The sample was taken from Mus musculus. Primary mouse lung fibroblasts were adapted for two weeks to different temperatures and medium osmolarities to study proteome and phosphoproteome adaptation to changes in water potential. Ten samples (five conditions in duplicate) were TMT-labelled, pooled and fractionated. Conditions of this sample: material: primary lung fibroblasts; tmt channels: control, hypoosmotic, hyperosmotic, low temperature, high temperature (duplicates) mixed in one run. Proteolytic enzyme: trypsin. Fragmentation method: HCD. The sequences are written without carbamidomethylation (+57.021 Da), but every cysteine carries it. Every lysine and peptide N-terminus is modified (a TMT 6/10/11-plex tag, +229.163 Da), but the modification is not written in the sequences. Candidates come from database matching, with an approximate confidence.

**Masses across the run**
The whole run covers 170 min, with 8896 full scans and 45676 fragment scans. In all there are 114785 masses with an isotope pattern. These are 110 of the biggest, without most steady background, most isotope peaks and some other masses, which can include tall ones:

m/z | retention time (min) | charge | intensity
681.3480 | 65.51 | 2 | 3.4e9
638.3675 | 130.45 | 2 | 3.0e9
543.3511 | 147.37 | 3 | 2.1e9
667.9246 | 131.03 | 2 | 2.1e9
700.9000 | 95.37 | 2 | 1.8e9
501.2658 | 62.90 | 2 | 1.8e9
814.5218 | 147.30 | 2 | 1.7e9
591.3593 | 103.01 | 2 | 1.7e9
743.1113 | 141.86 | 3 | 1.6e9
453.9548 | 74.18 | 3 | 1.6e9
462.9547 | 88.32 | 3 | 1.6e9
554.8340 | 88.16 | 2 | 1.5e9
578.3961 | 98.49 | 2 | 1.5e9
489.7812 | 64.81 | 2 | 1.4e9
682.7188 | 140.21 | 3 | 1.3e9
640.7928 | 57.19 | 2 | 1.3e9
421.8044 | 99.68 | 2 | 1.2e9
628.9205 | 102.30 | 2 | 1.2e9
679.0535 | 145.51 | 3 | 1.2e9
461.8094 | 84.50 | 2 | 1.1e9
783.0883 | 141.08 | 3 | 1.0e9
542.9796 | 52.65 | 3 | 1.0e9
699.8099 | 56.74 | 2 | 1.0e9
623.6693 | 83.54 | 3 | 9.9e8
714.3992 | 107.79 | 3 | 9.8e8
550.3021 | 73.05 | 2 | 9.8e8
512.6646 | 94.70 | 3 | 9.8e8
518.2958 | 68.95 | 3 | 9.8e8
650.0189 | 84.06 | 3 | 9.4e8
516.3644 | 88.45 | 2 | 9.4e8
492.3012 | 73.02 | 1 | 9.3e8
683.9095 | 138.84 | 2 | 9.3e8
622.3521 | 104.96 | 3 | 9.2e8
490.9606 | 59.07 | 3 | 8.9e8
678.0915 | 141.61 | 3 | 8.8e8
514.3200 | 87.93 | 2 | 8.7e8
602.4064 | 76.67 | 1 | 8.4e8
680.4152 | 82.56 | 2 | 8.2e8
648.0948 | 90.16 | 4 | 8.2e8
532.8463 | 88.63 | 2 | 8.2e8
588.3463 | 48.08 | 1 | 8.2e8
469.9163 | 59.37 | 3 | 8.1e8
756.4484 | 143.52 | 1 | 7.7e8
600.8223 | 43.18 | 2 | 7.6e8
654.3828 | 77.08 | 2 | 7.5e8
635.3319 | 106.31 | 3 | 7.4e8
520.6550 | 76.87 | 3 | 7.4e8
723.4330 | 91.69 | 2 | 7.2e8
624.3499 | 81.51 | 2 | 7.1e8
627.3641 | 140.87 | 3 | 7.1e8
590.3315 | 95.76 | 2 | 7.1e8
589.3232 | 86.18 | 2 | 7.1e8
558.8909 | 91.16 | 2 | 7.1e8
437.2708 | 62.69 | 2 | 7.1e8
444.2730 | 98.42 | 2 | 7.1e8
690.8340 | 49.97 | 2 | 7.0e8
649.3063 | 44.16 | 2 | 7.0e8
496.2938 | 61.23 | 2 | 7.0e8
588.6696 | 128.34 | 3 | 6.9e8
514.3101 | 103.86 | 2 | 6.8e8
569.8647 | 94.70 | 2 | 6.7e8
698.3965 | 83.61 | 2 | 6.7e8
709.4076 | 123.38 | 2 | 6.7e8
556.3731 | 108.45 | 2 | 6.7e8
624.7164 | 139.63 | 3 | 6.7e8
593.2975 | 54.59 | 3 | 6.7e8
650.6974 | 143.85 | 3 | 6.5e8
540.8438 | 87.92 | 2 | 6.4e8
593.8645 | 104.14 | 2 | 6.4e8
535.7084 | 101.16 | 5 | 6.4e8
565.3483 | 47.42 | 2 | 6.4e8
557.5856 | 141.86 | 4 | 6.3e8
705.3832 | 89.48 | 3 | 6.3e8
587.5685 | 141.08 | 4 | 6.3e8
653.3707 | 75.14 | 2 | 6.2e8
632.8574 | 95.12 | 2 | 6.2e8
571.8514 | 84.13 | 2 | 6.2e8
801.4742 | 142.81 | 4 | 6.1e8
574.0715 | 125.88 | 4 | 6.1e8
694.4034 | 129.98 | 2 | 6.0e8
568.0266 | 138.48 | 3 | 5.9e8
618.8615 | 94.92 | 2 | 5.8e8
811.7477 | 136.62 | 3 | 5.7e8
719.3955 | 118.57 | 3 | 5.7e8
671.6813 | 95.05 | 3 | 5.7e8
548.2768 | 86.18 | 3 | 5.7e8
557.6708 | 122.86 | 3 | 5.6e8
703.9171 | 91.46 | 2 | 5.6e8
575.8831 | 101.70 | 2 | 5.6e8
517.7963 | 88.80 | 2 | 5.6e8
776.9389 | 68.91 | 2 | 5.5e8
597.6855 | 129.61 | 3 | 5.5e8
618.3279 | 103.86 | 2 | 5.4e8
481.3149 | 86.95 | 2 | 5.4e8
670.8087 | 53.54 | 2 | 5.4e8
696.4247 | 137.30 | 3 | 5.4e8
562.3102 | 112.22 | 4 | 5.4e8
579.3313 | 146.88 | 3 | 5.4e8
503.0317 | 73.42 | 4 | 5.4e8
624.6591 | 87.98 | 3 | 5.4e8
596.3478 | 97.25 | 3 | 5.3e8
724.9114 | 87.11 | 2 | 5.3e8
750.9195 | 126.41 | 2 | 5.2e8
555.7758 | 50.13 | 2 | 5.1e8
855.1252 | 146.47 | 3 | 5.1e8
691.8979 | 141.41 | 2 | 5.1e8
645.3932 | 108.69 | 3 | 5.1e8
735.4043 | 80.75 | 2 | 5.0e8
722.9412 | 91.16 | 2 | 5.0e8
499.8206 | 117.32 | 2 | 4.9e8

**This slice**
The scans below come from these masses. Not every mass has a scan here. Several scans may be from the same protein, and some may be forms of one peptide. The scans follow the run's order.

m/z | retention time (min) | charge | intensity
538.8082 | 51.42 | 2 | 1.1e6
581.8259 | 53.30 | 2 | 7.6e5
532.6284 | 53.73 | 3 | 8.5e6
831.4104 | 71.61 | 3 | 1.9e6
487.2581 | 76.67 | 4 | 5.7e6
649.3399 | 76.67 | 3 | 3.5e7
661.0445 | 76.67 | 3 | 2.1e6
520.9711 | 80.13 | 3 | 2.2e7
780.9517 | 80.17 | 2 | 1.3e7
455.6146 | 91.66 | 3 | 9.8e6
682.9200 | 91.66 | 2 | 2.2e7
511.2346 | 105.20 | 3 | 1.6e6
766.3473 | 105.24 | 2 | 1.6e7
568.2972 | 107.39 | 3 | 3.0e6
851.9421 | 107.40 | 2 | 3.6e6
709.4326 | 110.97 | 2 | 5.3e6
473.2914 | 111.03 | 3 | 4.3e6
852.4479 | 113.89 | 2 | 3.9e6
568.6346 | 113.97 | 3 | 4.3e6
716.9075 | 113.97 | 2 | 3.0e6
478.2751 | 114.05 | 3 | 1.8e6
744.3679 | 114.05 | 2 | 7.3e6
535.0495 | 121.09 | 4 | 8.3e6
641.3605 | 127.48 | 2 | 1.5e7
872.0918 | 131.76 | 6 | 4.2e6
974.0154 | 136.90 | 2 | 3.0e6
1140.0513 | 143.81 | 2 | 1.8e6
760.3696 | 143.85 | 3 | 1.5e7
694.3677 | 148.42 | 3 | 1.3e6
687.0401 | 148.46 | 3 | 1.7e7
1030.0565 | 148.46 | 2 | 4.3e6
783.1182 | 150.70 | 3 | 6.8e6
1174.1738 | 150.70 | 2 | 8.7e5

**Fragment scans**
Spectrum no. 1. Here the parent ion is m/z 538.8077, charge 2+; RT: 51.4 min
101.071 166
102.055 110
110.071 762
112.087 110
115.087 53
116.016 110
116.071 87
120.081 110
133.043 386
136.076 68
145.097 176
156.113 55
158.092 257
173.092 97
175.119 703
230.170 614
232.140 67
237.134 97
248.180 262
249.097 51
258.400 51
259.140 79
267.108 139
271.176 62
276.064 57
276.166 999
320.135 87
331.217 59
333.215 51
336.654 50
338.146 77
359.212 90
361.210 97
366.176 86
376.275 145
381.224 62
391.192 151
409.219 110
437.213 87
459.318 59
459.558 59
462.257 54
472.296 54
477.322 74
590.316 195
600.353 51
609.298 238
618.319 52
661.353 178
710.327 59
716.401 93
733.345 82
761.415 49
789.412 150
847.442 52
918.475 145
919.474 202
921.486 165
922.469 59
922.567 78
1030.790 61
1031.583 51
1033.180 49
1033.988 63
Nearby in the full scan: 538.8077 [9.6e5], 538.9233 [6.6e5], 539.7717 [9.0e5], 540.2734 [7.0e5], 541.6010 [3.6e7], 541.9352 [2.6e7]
Interpretation: MTQAQLR, almost certain, 98%
Fragment ions:
mz,ion
175.119,y1
230.170,tag ion
158.092,y1-NH3
590.316,b3
661.353,b4
101.071,Q immonium
789.412,b5
112.087,R-NH3 immonium
361.210,b1
716.401,y6
271.176,y2-NH3
462.257,b2
333.215,a1
761.415,a5

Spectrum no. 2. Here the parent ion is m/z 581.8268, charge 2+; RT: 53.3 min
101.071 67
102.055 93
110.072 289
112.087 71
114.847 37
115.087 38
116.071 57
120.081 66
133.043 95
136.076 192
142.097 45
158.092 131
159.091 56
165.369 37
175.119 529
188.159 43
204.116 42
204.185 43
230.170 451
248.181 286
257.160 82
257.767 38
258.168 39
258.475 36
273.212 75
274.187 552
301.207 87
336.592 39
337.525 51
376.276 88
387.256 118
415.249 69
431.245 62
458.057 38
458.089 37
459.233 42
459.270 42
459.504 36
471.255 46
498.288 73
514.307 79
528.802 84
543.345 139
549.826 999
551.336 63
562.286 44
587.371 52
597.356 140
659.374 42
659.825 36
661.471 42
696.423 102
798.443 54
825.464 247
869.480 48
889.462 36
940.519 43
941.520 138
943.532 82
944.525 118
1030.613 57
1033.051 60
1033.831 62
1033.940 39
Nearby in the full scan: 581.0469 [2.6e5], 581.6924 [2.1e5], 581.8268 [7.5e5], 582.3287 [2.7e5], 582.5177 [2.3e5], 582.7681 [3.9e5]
Interpretation: ANM[Oxidation]VVEVR, about even, 60%
Fragment ions:
mz,ion
549.826,precursor-CH4SO 2+
274.187,y2
175.119,y1
230.170,tag ion
825.464,b6-CH4SO
597.356,b4-CH4SO
158.092,y1-NH3
387.256,a2
696.423,b5-CH4SO
102.055,E immonium
301.207,b1
257.160,y2-NH3
273.212,a1
498.288,b3-CH4SO
112.087,R-NH3 immonium
415.249,b2
798.443,y7-CH4SO
562.286,b3
889.462,b6

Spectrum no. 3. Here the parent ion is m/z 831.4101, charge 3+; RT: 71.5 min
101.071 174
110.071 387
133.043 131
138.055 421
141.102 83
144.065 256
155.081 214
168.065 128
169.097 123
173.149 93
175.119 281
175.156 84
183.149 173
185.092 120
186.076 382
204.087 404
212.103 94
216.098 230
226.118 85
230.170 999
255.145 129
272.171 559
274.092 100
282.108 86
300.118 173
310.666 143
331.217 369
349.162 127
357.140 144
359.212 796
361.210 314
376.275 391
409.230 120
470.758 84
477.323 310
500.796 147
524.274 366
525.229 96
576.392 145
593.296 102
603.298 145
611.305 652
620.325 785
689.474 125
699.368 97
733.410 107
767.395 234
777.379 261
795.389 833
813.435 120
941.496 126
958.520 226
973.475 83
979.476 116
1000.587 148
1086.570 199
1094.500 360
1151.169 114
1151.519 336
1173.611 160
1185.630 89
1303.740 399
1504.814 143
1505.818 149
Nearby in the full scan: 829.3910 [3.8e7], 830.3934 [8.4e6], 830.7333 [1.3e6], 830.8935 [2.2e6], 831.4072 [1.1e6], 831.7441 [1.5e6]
Interpretation: MYSPSPSDGPASQQPLPNHPR, almost certain, 99%
Fragment ions:
mz,ion
230.170,tag ion
795.389,b5
620.325,y5
611.305,b3
272.171,y2
110.071,H immonium
524.274,b2
1094.500,b8
1151.519,b9
361.210,b1
175.119,y1
777.379,b5-H2O
767.395,a5
216.098,int. SQ
958.520,y8
155.081,int. GP
1086.570,y9
101.071,Q immonium
300.118,int. PSD
1173.611,y10
603.298,y5-NH3
357.140,int. PSDG
310.666,y5 2+
255.145,y2-NH3
349.162,int. PNH
941.496,y8-NH3
169.097,int. PA
185.092,int. SP
813.435,y7-NH3
409.230,y3
979.476,b7
733.410,y6
593.296,b3-H2O
525.229,int. PSDGPA
212.103,int. PN
282.108,int. PSD-H2O
226.118,int. QP
141.102,int. PA-CO
Likely interfering peptide: EPSGGSGTALVTK/2 at m/z 831.48, with y1 376.275, y2 477.323, y3 576.392, y4 689.474, b9 973.475, b11 1185.630, y12 1303.740

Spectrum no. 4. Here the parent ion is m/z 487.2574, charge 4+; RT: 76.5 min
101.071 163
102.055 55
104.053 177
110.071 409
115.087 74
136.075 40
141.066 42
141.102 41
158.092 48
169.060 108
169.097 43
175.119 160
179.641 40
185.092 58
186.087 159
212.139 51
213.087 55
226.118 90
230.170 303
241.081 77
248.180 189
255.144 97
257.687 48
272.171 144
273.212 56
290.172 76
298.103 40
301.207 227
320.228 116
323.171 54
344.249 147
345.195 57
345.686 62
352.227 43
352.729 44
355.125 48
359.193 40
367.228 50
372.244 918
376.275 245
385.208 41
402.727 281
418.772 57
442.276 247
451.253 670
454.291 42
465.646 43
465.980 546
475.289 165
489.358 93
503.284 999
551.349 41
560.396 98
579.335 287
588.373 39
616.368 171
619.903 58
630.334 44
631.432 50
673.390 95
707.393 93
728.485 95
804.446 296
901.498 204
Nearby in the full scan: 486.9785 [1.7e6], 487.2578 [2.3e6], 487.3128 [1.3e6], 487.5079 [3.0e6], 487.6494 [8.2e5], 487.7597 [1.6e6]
Interpretation: AAMLGQEDPPQHGLPR, almost certain, 99%
Fragment ions:
mz,ion
503.284,b3
372.244,b2
451.253,y8 2+
110.071,H immonium
230.170,tag ion
804.446,y7
579.335,y5
402.727,y7 2+
442.276,y4
301.207,b1
901.498,y8
104.053,M immonium
616.368,b4
475.289,a3
101.071,Q immonium
175.119,y1
186.087,int. GQ
344.249,a2
272.171,y2
255.144,y2-NH3
673.390,b5
707.393,y6
226.118,int. PQ
290.172,y5 2+
345.686,y6-NH3 2+
185.092,int. DP-CO
273.212,a1
102.055,E immonium
213.087,int. DP
323.171,int. PPQ
158.092,y1-NH3
630.334,int. PPQHGL
588.373,a4

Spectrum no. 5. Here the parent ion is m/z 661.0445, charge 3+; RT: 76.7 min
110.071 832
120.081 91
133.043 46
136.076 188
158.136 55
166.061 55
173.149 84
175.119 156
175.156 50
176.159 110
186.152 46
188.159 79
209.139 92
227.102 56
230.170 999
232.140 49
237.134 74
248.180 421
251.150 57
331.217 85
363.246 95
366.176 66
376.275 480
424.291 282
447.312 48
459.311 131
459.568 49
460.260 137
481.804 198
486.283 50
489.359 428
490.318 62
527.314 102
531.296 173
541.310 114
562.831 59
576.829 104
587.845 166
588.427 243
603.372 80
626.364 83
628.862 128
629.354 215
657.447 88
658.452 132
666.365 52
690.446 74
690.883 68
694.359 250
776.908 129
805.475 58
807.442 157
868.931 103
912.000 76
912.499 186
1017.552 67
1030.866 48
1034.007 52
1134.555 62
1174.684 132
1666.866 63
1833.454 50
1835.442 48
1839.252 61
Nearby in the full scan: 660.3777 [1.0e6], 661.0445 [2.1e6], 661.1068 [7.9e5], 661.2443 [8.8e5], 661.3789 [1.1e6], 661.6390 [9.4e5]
Interpretation: TEAYLPDDKNK, almost certain, 99%
Fragment ions:
mz,ion
230.170,tag ion
376.275,y1
424.291,y3 2+
694.359,b4
481.804,y4 2+
136.076,Y immonium
531.296,b3
587.845,y6 2+
807.442,b5
460.260,b2
1174.684,y6
331.217,b1
490.318,y2
1134.555,b8
666.365,a4

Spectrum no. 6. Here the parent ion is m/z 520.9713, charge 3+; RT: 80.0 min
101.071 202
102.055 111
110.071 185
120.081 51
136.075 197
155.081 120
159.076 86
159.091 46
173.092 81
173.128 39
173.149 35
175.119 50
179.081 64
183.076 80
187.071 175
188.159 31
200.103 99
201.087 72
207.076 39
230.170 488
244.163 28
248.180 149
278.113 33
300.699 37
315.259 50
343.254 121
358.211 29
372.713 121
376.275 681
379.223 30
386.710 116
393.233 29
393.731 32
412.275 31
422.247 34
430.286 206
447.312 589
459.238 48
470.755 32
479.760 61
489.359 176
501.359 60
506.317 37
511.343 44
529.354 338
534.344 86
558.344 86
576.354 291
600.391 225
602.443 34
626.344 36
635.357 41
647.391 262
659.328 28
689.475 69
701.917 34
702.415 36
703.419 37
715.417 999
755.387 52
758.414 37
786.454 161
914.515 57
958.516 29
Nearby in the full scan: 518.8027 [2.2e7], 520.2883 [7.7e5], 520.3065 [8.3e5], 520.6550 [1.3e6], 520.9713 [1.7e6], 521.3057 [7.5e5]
Interpretation: LSVADAQAEAK, almost certain, 99%
Fragment ions:
mz,ion
715.417,b5
376.275,y1
447.312,y2
230.170,tag ion
529.354,b3
576.354,y3
647.391,y4
600.391,b4
430.286,b2
101.071,Q immonium
187.071,int. AD
786.454,b6
343.254,b1
102.055,E immonium
200.103,int. AQ
159.076,int. AD-CO
558.344,y3-H2O
173.092,int. AE-CO
183.076,int. AE-H2O
201.087,int. AE
501.359,a3
914.515,b7
315.259,a1
511.343,b3-H2O
412.275,b2-H2O
379.223,y5-H2O 2+

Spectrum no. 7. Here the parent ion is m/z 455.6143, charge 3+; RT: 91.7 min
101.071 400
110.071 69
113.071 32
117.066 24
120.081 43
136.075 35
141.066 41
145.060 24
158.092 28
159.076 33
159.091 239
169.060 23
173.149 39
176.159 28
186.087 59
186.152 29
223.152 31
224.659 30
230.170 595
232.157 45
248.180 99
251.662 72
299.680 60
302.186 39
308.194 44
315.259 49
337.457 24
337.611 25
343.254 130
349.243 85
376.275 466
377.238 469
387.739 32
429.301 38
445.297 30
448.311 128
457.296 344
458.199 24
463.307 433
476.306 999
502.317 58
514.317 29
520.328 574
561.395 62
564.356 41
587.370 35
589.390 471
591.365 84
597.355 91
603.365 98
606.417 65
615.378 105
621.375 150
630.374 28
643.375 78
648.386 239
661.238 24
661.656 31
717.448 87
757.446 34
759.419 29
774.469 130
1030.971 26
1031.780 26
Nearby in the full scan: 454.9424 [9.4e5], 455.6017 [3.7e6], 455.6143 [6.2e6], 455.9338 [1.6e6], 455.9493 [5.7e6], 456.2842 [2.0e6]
Interpretation: FVIQGAGSK, almost certain, 99%
Fragment ions:
mz,ion
476.306,b2
230.170,tag ion
520.328,y3
589.390,b3
377.238,b1
376.275,y1
463.307,y2
101.071,Q immonium
648.386,y5
774.469,b5
448.311,a2
717.448,b4
349.243,a1
591.365,y4
251.662,y3-H2O 2+
561.395,a3
186.087,int. QG
502.317,y3-H2O
232.157,y2 2+
120.081,F immonium
757.446,b5-NH3
223.152,y2-H2O 2+
445.297,y2-H2O
759.419,y6-NH3
158.092,int. QG-CO
630.374,y5-H2O
145.060,int. GS
117.066,int. GS-CO

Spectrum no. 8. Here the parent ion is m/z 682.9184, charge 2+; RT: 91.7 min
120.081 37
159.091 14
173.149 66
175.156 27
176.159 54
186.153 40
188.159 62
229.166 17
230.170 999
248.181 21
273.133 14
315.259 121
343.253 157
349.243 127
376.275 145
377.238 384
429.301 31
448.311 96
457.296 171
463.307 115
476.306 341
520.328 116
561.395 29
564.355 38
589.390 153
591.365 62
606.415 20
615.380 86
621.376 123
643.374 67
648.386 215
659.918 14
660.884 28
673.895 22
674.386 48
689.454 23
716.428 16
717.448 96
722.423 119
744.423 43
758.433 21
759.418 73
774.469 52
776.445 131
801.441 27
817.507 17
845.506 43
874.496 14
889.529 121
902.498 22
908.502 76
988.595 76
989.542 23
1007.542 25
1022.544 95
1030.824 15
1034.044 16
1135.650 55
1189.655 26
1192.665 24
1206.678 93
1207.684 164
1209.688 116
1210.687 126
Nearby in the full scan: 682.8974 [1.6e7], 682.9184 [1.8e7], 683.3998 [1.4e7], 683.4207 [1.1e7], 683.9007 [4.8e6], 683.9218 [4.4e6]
Same neutral mass as scan 7, in a different charge state and at about the same time. The peaks in common include that scan's b3, b4, b5, y1, y2, y3, y4 and y5.
Interpretation: FVIQGAGSK, almost certain, 99%
Fragment ions:
mz,ion
230.170,tag ion
377.238,b1
476.306,b2
648.386,y5
589.390,b3
376.275,y1
776.445,y6
349.243,a1
889.529,y7
520.328,y3
463.307,y2
448.311,a2
717.448,b4
988.595,y8
759.418,y6-NH3
591.365,y4
774.469,b5
845.506,b6
120.081,F immonium
561.395,a3
689.454,a4
758.433,y6-H2O
817.507,a6
Likely interfering peptide: LNWTGTSK/2 at m/z 682.89, with b2 457.296, y3 564.355, y4 621.376, b3 643.374, y5 722.423, b4 744.423, b5 801.441, y6 908.502, y7 1022.544

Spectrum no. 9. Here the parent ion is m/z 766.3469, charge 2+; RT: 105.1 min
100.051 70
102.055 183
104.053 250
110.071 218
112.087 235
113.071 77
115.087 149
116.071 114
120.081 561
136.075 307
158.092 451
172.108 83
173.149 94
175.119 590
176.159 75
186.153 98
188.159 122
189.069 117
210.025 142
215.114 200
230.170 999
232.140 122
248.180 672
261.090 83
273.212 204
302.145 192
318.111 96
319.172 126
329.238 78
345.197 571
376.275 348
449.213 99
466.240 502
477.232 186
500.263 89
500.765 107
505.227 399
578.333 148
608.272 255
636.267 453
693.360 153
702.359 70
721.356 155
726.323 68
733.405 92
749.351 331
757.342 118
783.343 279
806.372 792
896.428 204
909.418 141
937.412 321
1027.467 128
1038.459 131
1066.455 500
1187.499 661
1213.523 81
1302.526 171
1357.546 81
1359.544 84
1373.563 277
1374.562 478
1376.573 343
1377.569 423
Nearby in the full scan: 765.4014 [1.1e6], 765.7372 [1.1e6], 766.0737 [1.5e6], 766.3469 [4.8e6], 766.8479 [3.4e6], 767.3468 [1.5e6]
Interpretation: DCMLGMEFSGR, almost certain, 99%
Fragment ions:
mz,ion
230.170,tag ion
806.372,b5
1187.499,y10
175.119,y1
345.197,b1
120.081,F immonium
466.240,y4
1066.455,b7
636.267,b3
158.092,y1-NH3
505.227,b2
749.351,b4
937.412,b6
783.343,y7
608.272,a3
104.053,M immonium
112.087,R-NH3 immonium
896.428,y8
215.114,y2-NH3
302.145,y3-NH3
477.232,a2
102.055,E immonium
721.356,a4
909.418,a6
1038.459,a7
1027.467,y9
319.172,y3
232.140,y2
757.342,precursor-H2O 2+
189.069,int. GM
449.213,y4-NH3
318.111,int. GME
261.090,int. ME
1213.523,b8
726.323,y6

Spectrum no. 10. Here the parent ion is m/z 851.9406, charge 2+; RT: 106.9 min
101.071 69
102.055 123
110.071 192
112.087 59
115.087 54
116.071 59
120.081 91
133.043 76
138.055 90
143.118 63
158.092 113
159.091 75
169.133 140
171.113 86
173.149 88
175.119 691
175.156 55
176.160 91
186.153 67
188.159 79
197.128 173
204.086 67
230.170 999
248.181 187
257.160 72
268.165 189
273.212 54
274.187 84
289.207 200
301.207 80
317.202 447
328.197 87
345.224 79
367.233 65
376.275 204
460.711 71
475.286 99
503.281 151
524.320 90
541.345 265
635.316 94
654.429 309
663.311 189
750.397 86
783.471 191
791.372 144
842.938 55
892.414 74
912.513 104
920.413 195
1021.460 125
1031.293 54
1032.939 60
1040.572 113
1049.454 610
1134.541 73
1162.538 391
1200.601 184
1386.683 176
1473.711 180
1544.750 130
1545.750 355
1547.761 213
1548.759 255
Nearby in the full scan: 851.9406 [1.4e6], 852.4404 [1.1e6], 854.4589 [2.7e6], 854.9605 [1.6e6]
Interpretation: SWCQEELPVAVR, almost certain, 99%
Fragment ions:
mz,ion
230.170,tag ion
175.119,y1
1049.454,b6
317.202,b1
1162.538,b7
654.429,y6
541.345,y5
289.207,a1
920.413,b5
783.471,y7
268.165,int. PVA
663.311,b3
1200.601,y10
1386.683,y11
197.128,int. PV
503.281,b2
791.372,b4
169.133,int. PV-CO
1021.460,a6
102.055,E immonium
158.092,y1-NH3
1040.572,y9
912.513,y8
475.286,a2
635.316,a3
524.320,y5-NH3
328.197,y3-NH3
171.113,int. VA
274.187,y2
345.224,y3
133.043,C(cam) immonium
159.091,W immonium
892.414,a5
1134.541,a7
257.160,y2-NH3
101.071,Q immonium
367.233,int. PVAV
143.118,int. VA-CO
112.087,R-NH3 immonium
842.938,precursor-H2O 2+

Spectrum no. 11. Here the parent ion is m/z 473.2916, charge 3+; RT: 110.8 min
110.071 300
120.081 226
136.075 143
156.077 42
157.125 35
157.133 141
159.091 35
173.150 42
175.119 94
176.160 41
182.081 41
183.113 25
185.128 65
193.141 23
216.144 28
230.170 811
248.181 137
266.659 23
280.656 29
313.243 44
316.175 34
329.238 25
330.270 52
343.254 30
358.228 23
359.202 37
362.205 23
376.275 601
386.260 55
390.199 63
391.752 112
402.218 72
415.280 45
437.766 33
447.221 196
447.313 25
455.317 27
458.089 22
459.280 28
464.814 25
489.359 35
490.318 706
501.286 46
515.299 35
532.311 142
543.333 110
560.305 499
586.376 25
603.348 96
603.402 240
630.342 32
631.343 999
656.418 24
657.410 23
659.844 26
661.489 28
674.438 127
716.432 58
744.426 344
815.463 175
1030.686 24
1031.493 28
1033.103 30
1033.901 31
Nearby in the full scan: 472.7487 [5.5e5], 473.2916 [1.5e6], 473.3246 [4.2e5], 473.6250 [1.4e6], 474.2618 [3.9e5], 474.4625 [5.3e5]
Interpretation: CGLALALNK, almost certain, 99%
Fragment ions:
mz,ion
631.343,b4
230.170,tag ion
490.318,y2
376.275,y1
560.305,b3
744.426,b5
603.402,y3
447.221,b2
815.463,b6
532.311,a3
157.133,int. LA-CO
674.438,y4
603.348,a4
185.128,int. LA
390.199,b1
716.432,a5
586.376,y3-NH3
362.205,a1
657.410,y4-NH3

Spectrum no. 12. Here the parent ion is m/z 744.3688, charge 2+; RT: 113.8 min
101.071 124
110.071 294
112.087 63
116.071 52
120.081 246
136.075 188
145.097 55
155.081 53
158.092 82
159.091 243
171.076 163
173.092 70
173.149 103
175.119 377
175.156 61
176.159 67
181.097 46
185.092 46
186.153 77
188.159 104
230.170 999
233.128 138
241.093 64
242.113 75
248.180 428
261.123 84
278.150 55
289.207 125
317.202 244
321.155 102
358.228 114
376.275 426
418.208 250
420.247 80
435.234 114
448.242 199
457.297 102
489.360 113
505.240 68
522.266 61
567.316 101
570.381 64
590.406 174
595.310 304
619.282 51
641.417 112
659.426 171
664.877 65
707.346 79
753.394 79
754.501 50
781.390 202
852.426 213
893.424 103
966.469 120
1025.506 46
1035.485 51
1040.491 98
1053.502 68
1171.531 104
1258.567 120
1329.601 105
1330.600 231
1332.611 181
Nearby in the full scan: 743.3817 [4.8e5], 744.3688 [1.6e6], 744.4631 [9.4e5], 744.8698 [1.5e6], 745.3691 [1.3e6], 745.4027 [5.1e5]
Interpretation: SMFWANSPYR, almost certain, 99%
Fragment ions:
mz,ion
230.170,tag ion
175.119,y1
595.310,b3
418.208,y3-NH3
120.081,F immonium
317.202,b1
159.091,W immonium
852.426,b5
781.390,b4
448.242,b2
136.075,Y immonium
233.128,int. PY-CO
289.207,a1
966.469,b6
435.234,y3
1171.531,y9
893.424,y7
321.155,y2-NH3
567.316,a3
1040.491,y8
261.123,int. PY
158.092,y1-NH3
420.247,a2
707.346,y6
753.394,a4
1053.502,b7
505.240,y4-NH3
112.087,R-NH3 immonium
522.266,y4
1035.485,b7-H2O
619.282,y5-NH3
1025.506,a7
185.092,int. SP

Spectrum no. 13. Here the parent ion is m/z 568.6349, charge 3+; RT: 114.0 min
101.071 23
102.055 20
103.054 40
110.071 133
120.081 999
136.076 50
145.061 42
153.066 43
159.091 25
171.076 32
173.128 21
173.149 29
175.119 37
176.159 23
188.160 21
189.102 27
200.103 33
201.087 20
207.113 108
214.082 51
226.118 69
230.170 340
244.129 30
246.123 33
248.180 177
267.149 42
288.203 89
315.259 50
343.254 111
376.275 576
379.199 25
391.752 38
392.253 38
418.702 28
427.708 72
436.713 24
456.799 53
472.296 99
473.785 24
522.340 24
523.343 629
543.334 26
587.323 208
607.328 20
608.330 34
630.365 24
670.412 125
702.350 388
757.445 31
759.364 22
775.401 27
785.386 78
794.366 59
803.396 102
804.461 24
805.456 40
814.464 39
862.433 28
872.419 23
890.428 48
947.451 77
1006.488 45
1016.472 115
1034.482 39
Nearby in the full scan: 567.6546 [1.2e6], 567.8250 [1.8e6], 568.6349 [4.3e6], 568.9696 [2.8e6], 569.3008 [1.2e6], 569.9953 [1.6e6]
Interpretation: LEDDTSGSFFK, almost certain, 99%
Fragment ions:
mz,ion
120.081,F immonium
523.343,y2
376.275,y1
702.350,b4
230.170,tag ion
587.323,b3
670.412,y3
1016.472,b8-H2O
343.254,b1
803.396,b5
472.296,b2
785.386,b5-H2O
947.451,b7
315.259,a1
890.428,b6
1006.488,a8
145.061,int. SG
814.464,y5
1034.482,b8
757.445,y4
862.433,a6
775.401,a5
872.419,b6-H2O
102.055,E immonium

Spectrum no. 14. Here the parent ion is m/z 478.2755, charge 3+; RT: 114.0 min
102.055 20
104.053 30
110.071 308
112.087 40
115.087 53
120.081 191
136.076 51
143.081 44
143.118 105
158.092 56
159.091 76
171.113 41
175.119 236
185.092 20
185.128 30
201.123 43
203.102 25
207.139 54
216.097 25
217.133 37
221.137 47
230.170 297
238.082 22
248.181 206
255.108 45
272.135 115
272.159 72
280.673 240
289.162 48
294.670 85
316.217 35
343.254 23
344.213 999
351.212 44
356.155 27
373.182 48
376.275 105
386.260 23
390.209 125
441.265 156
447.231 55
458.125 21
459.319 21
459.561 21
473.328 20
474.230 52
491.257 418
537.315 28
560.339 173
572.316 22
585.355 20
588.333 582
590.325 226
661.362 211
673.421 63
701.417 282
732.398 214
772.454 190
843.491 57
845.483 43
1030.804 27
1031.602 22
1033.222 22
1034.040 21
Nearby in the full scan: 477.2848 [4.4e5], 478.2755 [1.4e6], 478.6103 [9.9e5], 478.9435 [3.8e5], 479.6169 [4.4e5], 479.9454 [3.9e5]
Interpretation: NPFLAAVTTNR, almost certain, 99%
Fragment ions:
mz,ion
344.213,b1
588.333,b3
491.257,y4
230.170,tag ion
701.417,b4
175.119,y1
590.325,y5
732.398,y7
661.362,y6
120.081,F immonium
772.454,b5
560.339,a3
441.265,b2
390.209,y3
272.135,y2-NH3
143.118,int. AV-CO
272.159,int. AVT
673.421,a4
843.491,b6
158.092,y1-NH3
115.087,int. AA-CO
474.230,y4-NH3
373.182,y3-NH3
289.162,y2
143.081,int. AA
201.123,int. VT
845.483,y8
171.113,int. AV
112.087,R-NH3 immonium
316.217,a1
185.128,int. LA
203.102,int. TT
216.097,int. TN
572.316,y5-H2O
185.092,int. TT-H2O

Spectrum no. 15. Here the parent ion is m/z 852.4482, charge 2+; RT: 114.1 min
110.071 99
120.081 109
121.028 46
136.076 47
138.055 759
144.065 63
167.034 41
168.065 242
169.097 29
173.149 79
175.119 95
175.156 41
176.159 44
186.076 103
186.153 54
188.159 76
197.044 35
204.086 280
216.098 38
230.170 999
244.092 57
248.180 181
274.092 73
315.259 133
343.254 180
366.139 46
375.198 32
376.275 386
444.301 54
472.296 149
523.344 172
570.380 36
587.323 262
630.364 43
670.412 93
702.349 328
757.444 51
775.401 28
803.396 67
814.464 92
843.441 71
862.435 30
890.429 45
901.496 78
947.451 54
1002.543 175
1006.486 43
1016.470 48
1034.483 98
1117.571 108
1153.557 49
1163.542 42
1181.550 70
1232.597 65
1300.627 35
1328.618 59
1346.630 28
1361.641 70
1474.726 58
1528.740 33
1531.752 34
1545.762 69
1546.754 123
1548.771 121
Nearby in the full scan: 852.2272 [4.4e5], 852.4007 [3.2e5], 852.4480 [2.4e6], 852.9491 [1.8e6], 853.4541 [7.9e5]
Same neutral mass as scan 13, at another charge and at about the same time. Shared peaks include scan 13's b6, b7, b8, y1, y2, y3, y4 and y5.
Interpretation: LEDDTSGSFFK, almost certain, 99%
Fragment ions:
mz,ion
230.170,tag ion
376.275,y1
702.349,b4
587.323,b3
343.254,b1
1002.543,y7
523.344,y2
472.296,b2
315.259,a1
120.081,F immonium
1117.571,y8
1034.483,b8
670.412,y3
814.464,y5
901.496,y6
843.441,precursor-H2O 2+
1181.550,b9
1361.641,y10
803.396,b5
1232.597,y9
1328.618,b10
947.451,b7
444.301,a2
757.444,y4
1153.557,a9
1016.470,b8-H2O
890.429,b6
1006.486,a8
1163.542,b9-H2O
1300.627,a10
862.435,a6
775.401,a5

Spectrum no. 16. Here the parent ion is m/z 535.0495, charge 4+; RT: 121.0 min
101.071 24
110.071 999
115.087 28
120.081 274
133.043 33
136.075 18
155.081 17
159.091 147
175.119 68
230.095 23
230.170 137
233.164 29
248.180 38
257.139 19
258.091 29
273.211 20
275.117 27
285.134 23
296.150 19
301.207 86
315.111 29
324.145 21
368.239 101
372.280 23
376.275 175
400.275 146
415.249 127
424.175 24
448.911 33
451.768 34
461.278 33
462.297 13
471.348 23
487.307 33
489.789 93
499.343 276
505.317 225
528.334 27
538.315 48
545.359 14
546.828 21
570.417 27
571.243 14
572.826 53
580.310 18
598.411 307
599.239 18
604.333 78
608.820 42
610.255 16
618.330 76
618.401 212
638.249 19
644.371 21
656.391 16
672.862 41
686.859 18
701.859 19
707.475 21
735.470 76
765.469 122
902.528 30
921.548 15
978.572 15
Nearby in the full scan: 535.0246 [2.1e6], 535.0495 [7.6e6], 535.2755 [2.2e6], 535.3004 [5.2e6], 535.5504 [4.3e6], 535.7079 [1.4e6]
Interpretation: AVVVHWGPCHFLEK, almost certain, 99%
Fragment ions:
mz,ion
110.071,H immonium
598.411,b4
499.343,b3
120.081,F immonium
505.317,y2
618.401,y3
376.275,y1
159.091,W immonium
400.275,b2
230.170,tag ion
765.469,y4
368.239,b5 2+
489.789,b7 2+
301.207,b1
735.470,b5
618.330,b9 2+
538.315,b8 2+
608.820,y8 2+
451.768,y5 2+
461.278,b6 2+
133.043,C(cam) immonium
487.307,y2-H2O
902.528,y5
258.091,int. PC
315.111,int. GPC
570.417,a4
372.280,a2
471.348,a3
285.134,int. HF
230.095,int. PC-CO
324.145,int. HW
707.475,a5
273.211,a1
701.859,y9 2+
257.139,int. HF-CO
296.150,int. HW-CO
580.310,y7 2+
686.859,b10 2+
155.081,int. GP
978.572,b7
921.548,b6

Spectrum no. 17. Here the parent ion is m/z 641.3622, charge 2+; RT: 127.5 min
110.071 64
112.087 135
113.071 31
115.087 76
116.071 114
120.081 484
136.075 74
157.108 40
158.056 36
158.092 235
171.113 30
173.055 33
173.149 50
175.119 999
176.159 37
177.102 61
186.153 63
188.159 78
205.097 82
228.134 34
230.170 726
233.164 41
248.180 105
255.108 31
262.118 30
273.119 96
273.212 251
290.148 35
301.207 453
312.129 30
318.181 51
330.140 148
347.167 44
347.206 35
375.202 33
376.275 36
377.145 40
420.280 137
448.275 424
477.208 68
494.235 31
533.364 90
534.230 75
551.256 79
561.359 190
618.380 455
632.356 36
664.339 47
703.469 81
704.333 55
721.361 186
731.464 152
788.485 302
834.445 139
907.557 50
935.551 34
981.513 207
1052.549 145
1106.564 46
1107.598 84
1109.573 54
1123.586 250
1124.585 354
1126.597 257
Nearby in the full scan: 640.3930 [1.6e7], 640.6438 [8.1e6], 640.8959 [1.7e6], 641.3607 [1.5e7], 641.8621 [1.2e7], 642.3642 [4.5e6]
Interpretation: AFIGLGFGDR, almost certain, 99%
Fragment ions:
mz,ion
175.119,y1
230.170,tag ion
120.081,F immonium
618.380,b4
301.207,b1
448.275,b2
788.485,b6
273.212,a1
158.092,y1-NH3
981.513,y9
561.359,b3
721.361,y7
731.464,b5
330.140,y3-NH3
834.445,y8
420.280,a2
112.087,R-NH3 immonium
273.119,y2-NH3
533.364,a3
1107.598,b9
205.097,int. GF
703.469,a5
551.256,y5
534.230,y5-NH3
477.208,y4-NH3
177.102,int. GF-CO
704.333,y7-NH3
318.181,int. FIG
907.557,a7
664.339,y6
347.167,y3
377.145,int. GFGD
157.108,y1-H2O
632.356,precursor-H2O 2+
290.148,y2
935.551,b7
228.134,int. GLG
173.055,int. GD
375.202,int. GLGF
494.235,y4
171.113,int. IG
262.118,int. GFG

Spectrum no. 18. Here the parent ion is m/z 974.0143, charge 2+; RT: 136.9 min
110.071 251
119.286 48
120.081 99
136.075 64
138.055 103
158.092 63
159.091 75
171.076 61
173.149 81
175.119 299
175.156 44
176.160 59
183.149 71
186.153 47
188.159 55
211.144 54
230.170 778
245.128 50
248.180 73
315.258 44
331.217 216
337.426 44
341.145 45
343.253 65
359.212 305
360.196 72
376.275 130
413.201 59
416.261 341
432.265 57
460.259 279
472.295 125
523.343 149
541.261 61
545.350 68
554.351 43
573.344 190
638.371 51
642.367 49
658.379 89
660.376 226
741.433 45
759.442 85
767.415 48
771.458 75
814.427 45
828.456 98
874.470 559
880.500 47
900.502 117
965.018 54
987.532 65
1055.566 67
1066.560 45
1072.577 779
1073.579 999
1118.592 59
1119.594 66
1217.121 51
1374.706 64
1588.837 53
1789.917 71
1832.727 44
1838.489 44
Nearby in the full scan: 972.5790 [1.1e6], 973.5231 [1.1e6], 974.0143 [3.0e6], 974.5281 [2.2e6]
Interpretation: ETLSVDPFPLSDQIR at M+1, more likely than not, 75%
Fragment ions:
mz,ion
1073.579,y9 isotope
1072.577,y9
230.170,tag ion
874.470,b6
416.261,y3
359.212,b1
175.119,y1
460.259,b2
660.376,b4
331.217,a1
573.344,b3
120.081,F immonium
828.456,y7
759.442,b5
183.149,int. PL-CO
545.350,a3
1119.594,b8 isotope
158.092,y1-NH3
541.261,int. PLSDQ
1118.592,b8
413.201,int. PLSD
432.265,a2
965.018,precursor-NH3 2+
211.144,int. PL
245.128,int. PF
642.367,b4-H2O
741.433,b5-H2O

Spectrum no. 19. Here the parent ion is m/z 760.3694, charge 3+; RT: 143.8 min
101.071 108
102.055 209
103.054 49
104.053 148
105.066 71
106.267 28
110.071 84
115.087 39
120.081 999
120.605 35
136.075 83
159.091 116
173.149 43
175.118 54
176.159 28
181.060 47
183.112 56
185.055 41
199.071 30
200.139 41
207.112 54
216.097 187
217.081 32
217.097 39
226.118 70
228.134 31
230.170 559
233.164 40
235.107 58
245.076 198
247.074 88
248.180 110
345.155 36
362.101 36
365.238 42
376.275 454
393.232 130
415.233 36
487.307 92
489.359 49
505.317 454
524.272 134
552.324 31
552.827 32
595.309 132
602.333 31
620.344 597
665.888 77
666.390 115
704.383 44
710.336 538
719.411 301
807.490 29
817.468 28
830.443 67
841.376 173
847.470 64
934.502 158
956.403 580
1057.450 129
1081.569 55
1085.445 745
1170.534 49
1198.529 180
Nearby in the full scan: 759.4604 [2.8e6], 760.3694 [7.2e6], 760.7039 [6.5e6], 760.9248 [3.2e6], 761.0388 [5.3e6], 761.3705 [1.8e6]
Interpretation: YMADMDELFSQVDEK, almost certain, 99%
Fragment ions:
mz,ion
120.081,F immonium
1085.445,b7
620.344,y3
956.403,b6
230.170,tag ion
710.336,b4
505.317,y2
376.275,y1
719.411,y4
102.055,E immonium
245.076,int. DE
216.097,int. SQ
1198.529,b8
841.376,b5
934.502,y6
104.053,M immonium
524.272,b2
595.309,b3
393.232,b1
1057.450,a7
101.071,Q immonium
487.307,y2-H2O
247.074,int. DM
136.075,Y immonium
830.443,y5-NH3
847.470,y5
235.107,int. FS
1081.569,y7
207.112,int. FS-CO
1170.534,a8
365.238,a1
200.139,int. QV-CO
217.097,int. FS-H2O
415.233,y5-H2O 2+
362.101,int. DMD
217.081,int. DE-CO
228.134,int. QV
602.333,y3-H2O

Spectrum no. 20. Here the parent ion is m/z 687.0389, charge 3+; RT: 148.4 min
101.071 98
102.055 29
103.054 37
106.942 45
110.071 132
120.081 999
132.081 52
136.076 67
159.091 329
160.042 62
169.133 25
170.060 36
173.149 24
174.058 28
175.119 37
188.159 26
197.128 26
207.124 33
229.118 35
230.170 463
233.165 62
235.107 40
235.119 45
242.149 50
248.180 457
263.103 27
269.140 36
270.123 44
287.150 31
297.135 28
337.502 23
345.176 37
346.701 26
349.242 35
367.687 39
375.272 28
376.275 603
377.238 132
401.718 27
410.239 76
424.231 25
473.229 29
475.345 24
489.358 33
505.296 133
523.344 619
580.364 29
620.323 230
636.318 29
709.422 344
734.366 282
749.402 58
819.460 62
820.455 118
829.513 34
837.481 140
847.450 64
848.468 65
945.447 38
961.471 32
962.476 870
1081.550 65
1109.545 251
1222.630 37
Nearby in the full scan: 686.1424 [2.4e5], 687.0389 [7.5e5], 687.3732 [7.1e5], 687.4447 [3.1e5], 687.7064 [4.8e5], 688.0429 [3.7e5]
Interpretation: FQDNLDFIQWFK, almost certain, 99%
Fragment ions:
mz,ion
120.081,F immonium
962.476,b6
523.344,y2
376.275,y1
230.170,tag ion
709.422,y3
159.091,W immonium
734.366,b4
1109.545,b7
620.323,b3
837.481,y4
505.296,b2
377.238,b1
820.455,y4-NH3
101.071,Q immonium
1081.550,a7
847.450,b5
819.460,a5
242.149,int. IQ
235.107,int. DF-CO
945.447,b6-NH3
1222.630,b8
229.118,int. LD
349.242,a1
263.103,int. DF
346.701,y3-NH3 2+

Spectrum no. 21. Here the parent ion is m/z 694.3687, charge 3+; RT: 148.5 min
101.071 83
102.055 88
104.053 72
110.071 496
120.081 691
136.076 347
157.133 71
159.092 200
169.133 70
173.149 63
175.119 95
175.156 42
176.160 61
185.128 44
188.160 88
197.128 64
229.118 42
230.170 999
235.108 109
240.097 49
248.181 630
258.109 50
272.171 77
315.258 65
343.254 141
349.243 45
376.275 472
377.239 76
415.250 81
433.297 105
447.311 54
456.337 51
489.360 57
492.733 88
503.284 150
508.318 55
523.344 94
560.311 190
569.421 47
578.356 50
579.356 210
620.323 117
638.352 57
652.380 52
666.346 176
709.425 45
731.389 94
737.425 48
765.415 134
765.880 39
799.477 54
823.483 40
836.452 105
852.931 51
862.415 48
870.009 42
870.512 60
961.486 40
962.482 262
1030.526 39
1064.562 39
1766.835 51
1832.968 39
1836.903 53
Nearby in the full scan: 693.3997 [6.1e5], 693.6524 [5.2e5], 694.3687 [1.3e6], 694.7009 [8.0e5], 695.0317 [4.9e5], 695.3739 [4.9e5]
Interpretation: no reliable match

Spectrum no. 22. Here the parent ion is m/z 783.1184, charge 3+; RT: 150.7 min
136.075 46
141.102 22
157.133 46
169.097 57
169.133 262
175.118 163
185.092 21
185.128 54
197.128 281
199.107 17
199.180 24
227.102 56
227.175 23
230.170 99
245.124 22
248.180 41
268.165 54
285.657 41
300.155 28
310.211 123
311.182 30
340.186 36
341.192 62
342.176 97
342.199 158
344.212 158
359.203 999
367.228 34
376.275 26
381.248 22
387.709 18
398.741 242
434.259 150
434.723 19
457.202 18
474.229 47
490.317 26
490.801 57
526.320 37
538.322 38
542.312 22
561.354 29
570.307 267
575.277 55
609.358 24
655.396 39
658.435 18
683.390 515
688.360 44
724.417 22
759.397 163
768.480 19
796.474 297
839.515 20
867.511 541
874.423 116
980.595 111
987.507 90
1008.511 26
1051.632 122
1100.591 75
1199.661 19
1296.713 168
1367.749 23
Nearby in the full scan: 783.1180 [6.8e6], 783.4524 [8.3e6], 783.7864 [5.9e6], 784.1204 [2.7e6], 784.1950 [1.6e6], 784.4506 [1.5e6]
Interpretation: NPEILAIAPVLLDALTDPSR, almost certain, 99%
Fragment ions:
mz,ion
359.203,y3
867.511,b6
683.390,b4
796.474,b5
197.128,int. PV
570.307,b3
169.133,int. PV-CO
1296.713,y12
759.397,y7
175.118,y1
344.212,b1
342.199,int. LLD
310.211,int. PVL
1051.632,b8
874.423,y8
980.595,b7
230.170,tag ion
342.176,y3-NH3
987.507,y9
1100.591,y10
341.192,y3-H2O
169.097,int. AP
227.102,int. PE
575.277,y5
185.128,int. LA
268.165,int. APV
474.229,y4
157.133,int. LA-CO
688.360,y6
655.396,a4
538.322,int. PVLLD
340.186,int. PEI
300.155,int. LDA
609.358,int. PVLLDA
199.180,int. IL-CO
227.175,int. IL
1367.749,y13
381.248,int. IAPV
245.124,y2-NH3
542.312,a3
141.102,int. AP-CO
185.092,int. PS
839.515,a6
1199.661,y11
768.480,a5
457.202,y4-NH3
199.107,int. PE-CO

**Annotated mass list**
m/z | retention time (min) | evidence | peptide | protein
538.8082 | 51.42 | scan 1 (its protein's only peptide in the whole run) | MTQAQLR | Nrf1 (rests on one peptide)
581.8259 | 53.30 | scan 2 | ANM[Oxidation]VVEVR (uncertain) | Sec16a, if the peptide is right
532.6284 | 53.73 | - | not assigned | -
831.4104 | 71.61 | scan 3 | MYSPSPSDGPASQQPLPNHPR | Sec16a
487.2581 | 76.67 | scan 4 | AAMLGQEDPPQHGLPR | Fasn
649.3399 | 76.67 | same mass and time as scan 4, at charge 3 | AAMLGQEDPPQHGLPR | Fasn
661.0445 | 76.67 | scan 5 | TEAYLPDDKNK | Sec16a
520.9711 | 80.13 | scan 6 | LSVADAQAEAK | Gcn1
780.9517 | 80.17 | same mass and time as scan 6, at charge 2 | LSVADAQAEAK | Gcn1
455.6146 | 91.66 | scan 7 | FVIQGAGSK | Gcn1
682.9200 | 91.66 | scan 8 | FVIQGAGSK | Gcn1
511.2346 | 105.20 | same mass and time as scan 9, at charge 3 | DCMLGMEFSGR | Fasn
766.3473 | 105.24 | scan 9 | DCMLGMEFSGR | Fasn
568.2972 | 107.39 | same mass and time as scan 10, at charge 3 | SWCQEELPVAVR | Gcn1
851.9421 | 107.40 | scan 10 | SWCQEELPVAVR | Gcn1
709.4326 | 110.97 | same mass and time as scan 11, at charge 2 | CGLALALNK | Gcn1
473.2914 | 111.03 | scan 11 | CGLALALNK | Gcn1
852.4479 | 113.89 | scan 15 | LEDDTSGSFFK | Sec16a
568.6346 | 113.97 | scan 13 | LEDDTSGSFFK | Sec16a
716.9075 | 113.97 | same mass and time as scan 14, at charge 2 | NPFLAAVTTNR | Por
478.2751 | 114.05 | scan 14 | NPFLAAVTTNR | Por
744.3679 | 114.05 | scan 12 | SMFWANSPYR | Sec16a
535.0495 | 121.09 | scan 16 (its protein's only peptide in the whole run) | AVVVHWGPCHFLEK | Sppl2a (rests on one peptide)
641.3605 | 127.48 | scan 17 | AFIGLGFGDR | Necap2
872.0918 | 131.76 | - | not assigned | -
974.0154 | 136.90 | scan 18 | ETLSVDPFPLSDQIR at M+1 (uncertain) | Sec16a, if the peptide is right
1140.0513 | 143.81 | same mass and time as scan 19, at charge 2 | YMADMDELFSQVDEK | Stub1
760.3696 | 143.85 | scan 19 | YMADMDELFSQVDEK | Stub1
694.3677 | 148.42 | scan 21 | not assigned | -
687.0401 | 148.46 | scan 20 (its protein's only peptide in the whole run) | FQDNLDFIQWFK | Mapre2 (rests on one peptide)
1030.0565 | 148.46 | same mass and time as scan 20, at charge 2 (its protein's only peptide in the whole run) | FQDNLDFIQWFK | Mapre2 (rests on one peptide)
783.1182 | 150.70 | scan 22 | NPEILAIAPVLLDALTDPSR | Gcn1
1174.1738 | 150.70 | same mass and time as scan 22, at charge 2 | NPEILAIAPVLLDALTDPSR | Gcn1

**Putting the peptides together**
- Scans 3, 5, 12, 13 and 15: 4 peptides of Protein transport protein Sec16A (Sec16a, E9QAT4). These scans cover residues 23-32, 576-586, 1026-1046 and 2139-2149 of its 2357 residues. Scans 2 and 18 may belong here too.
- Scans 4 and 9: 2 peptides of Fatty acid synthase (Fasn, P19096). These scans cover residues 1160-1175 and 1589-1599 of its 2504 residues.
- Scans 6, 7, 8, 10, 11 and 22: 5 peptides of Stalled ribosome sensor GCN1 (Gcn1, E9PVA8). These scans cover residues 499-509, 937-948, 1235-1243, 1571-1590 and 2410-2418 of its 2671 residues.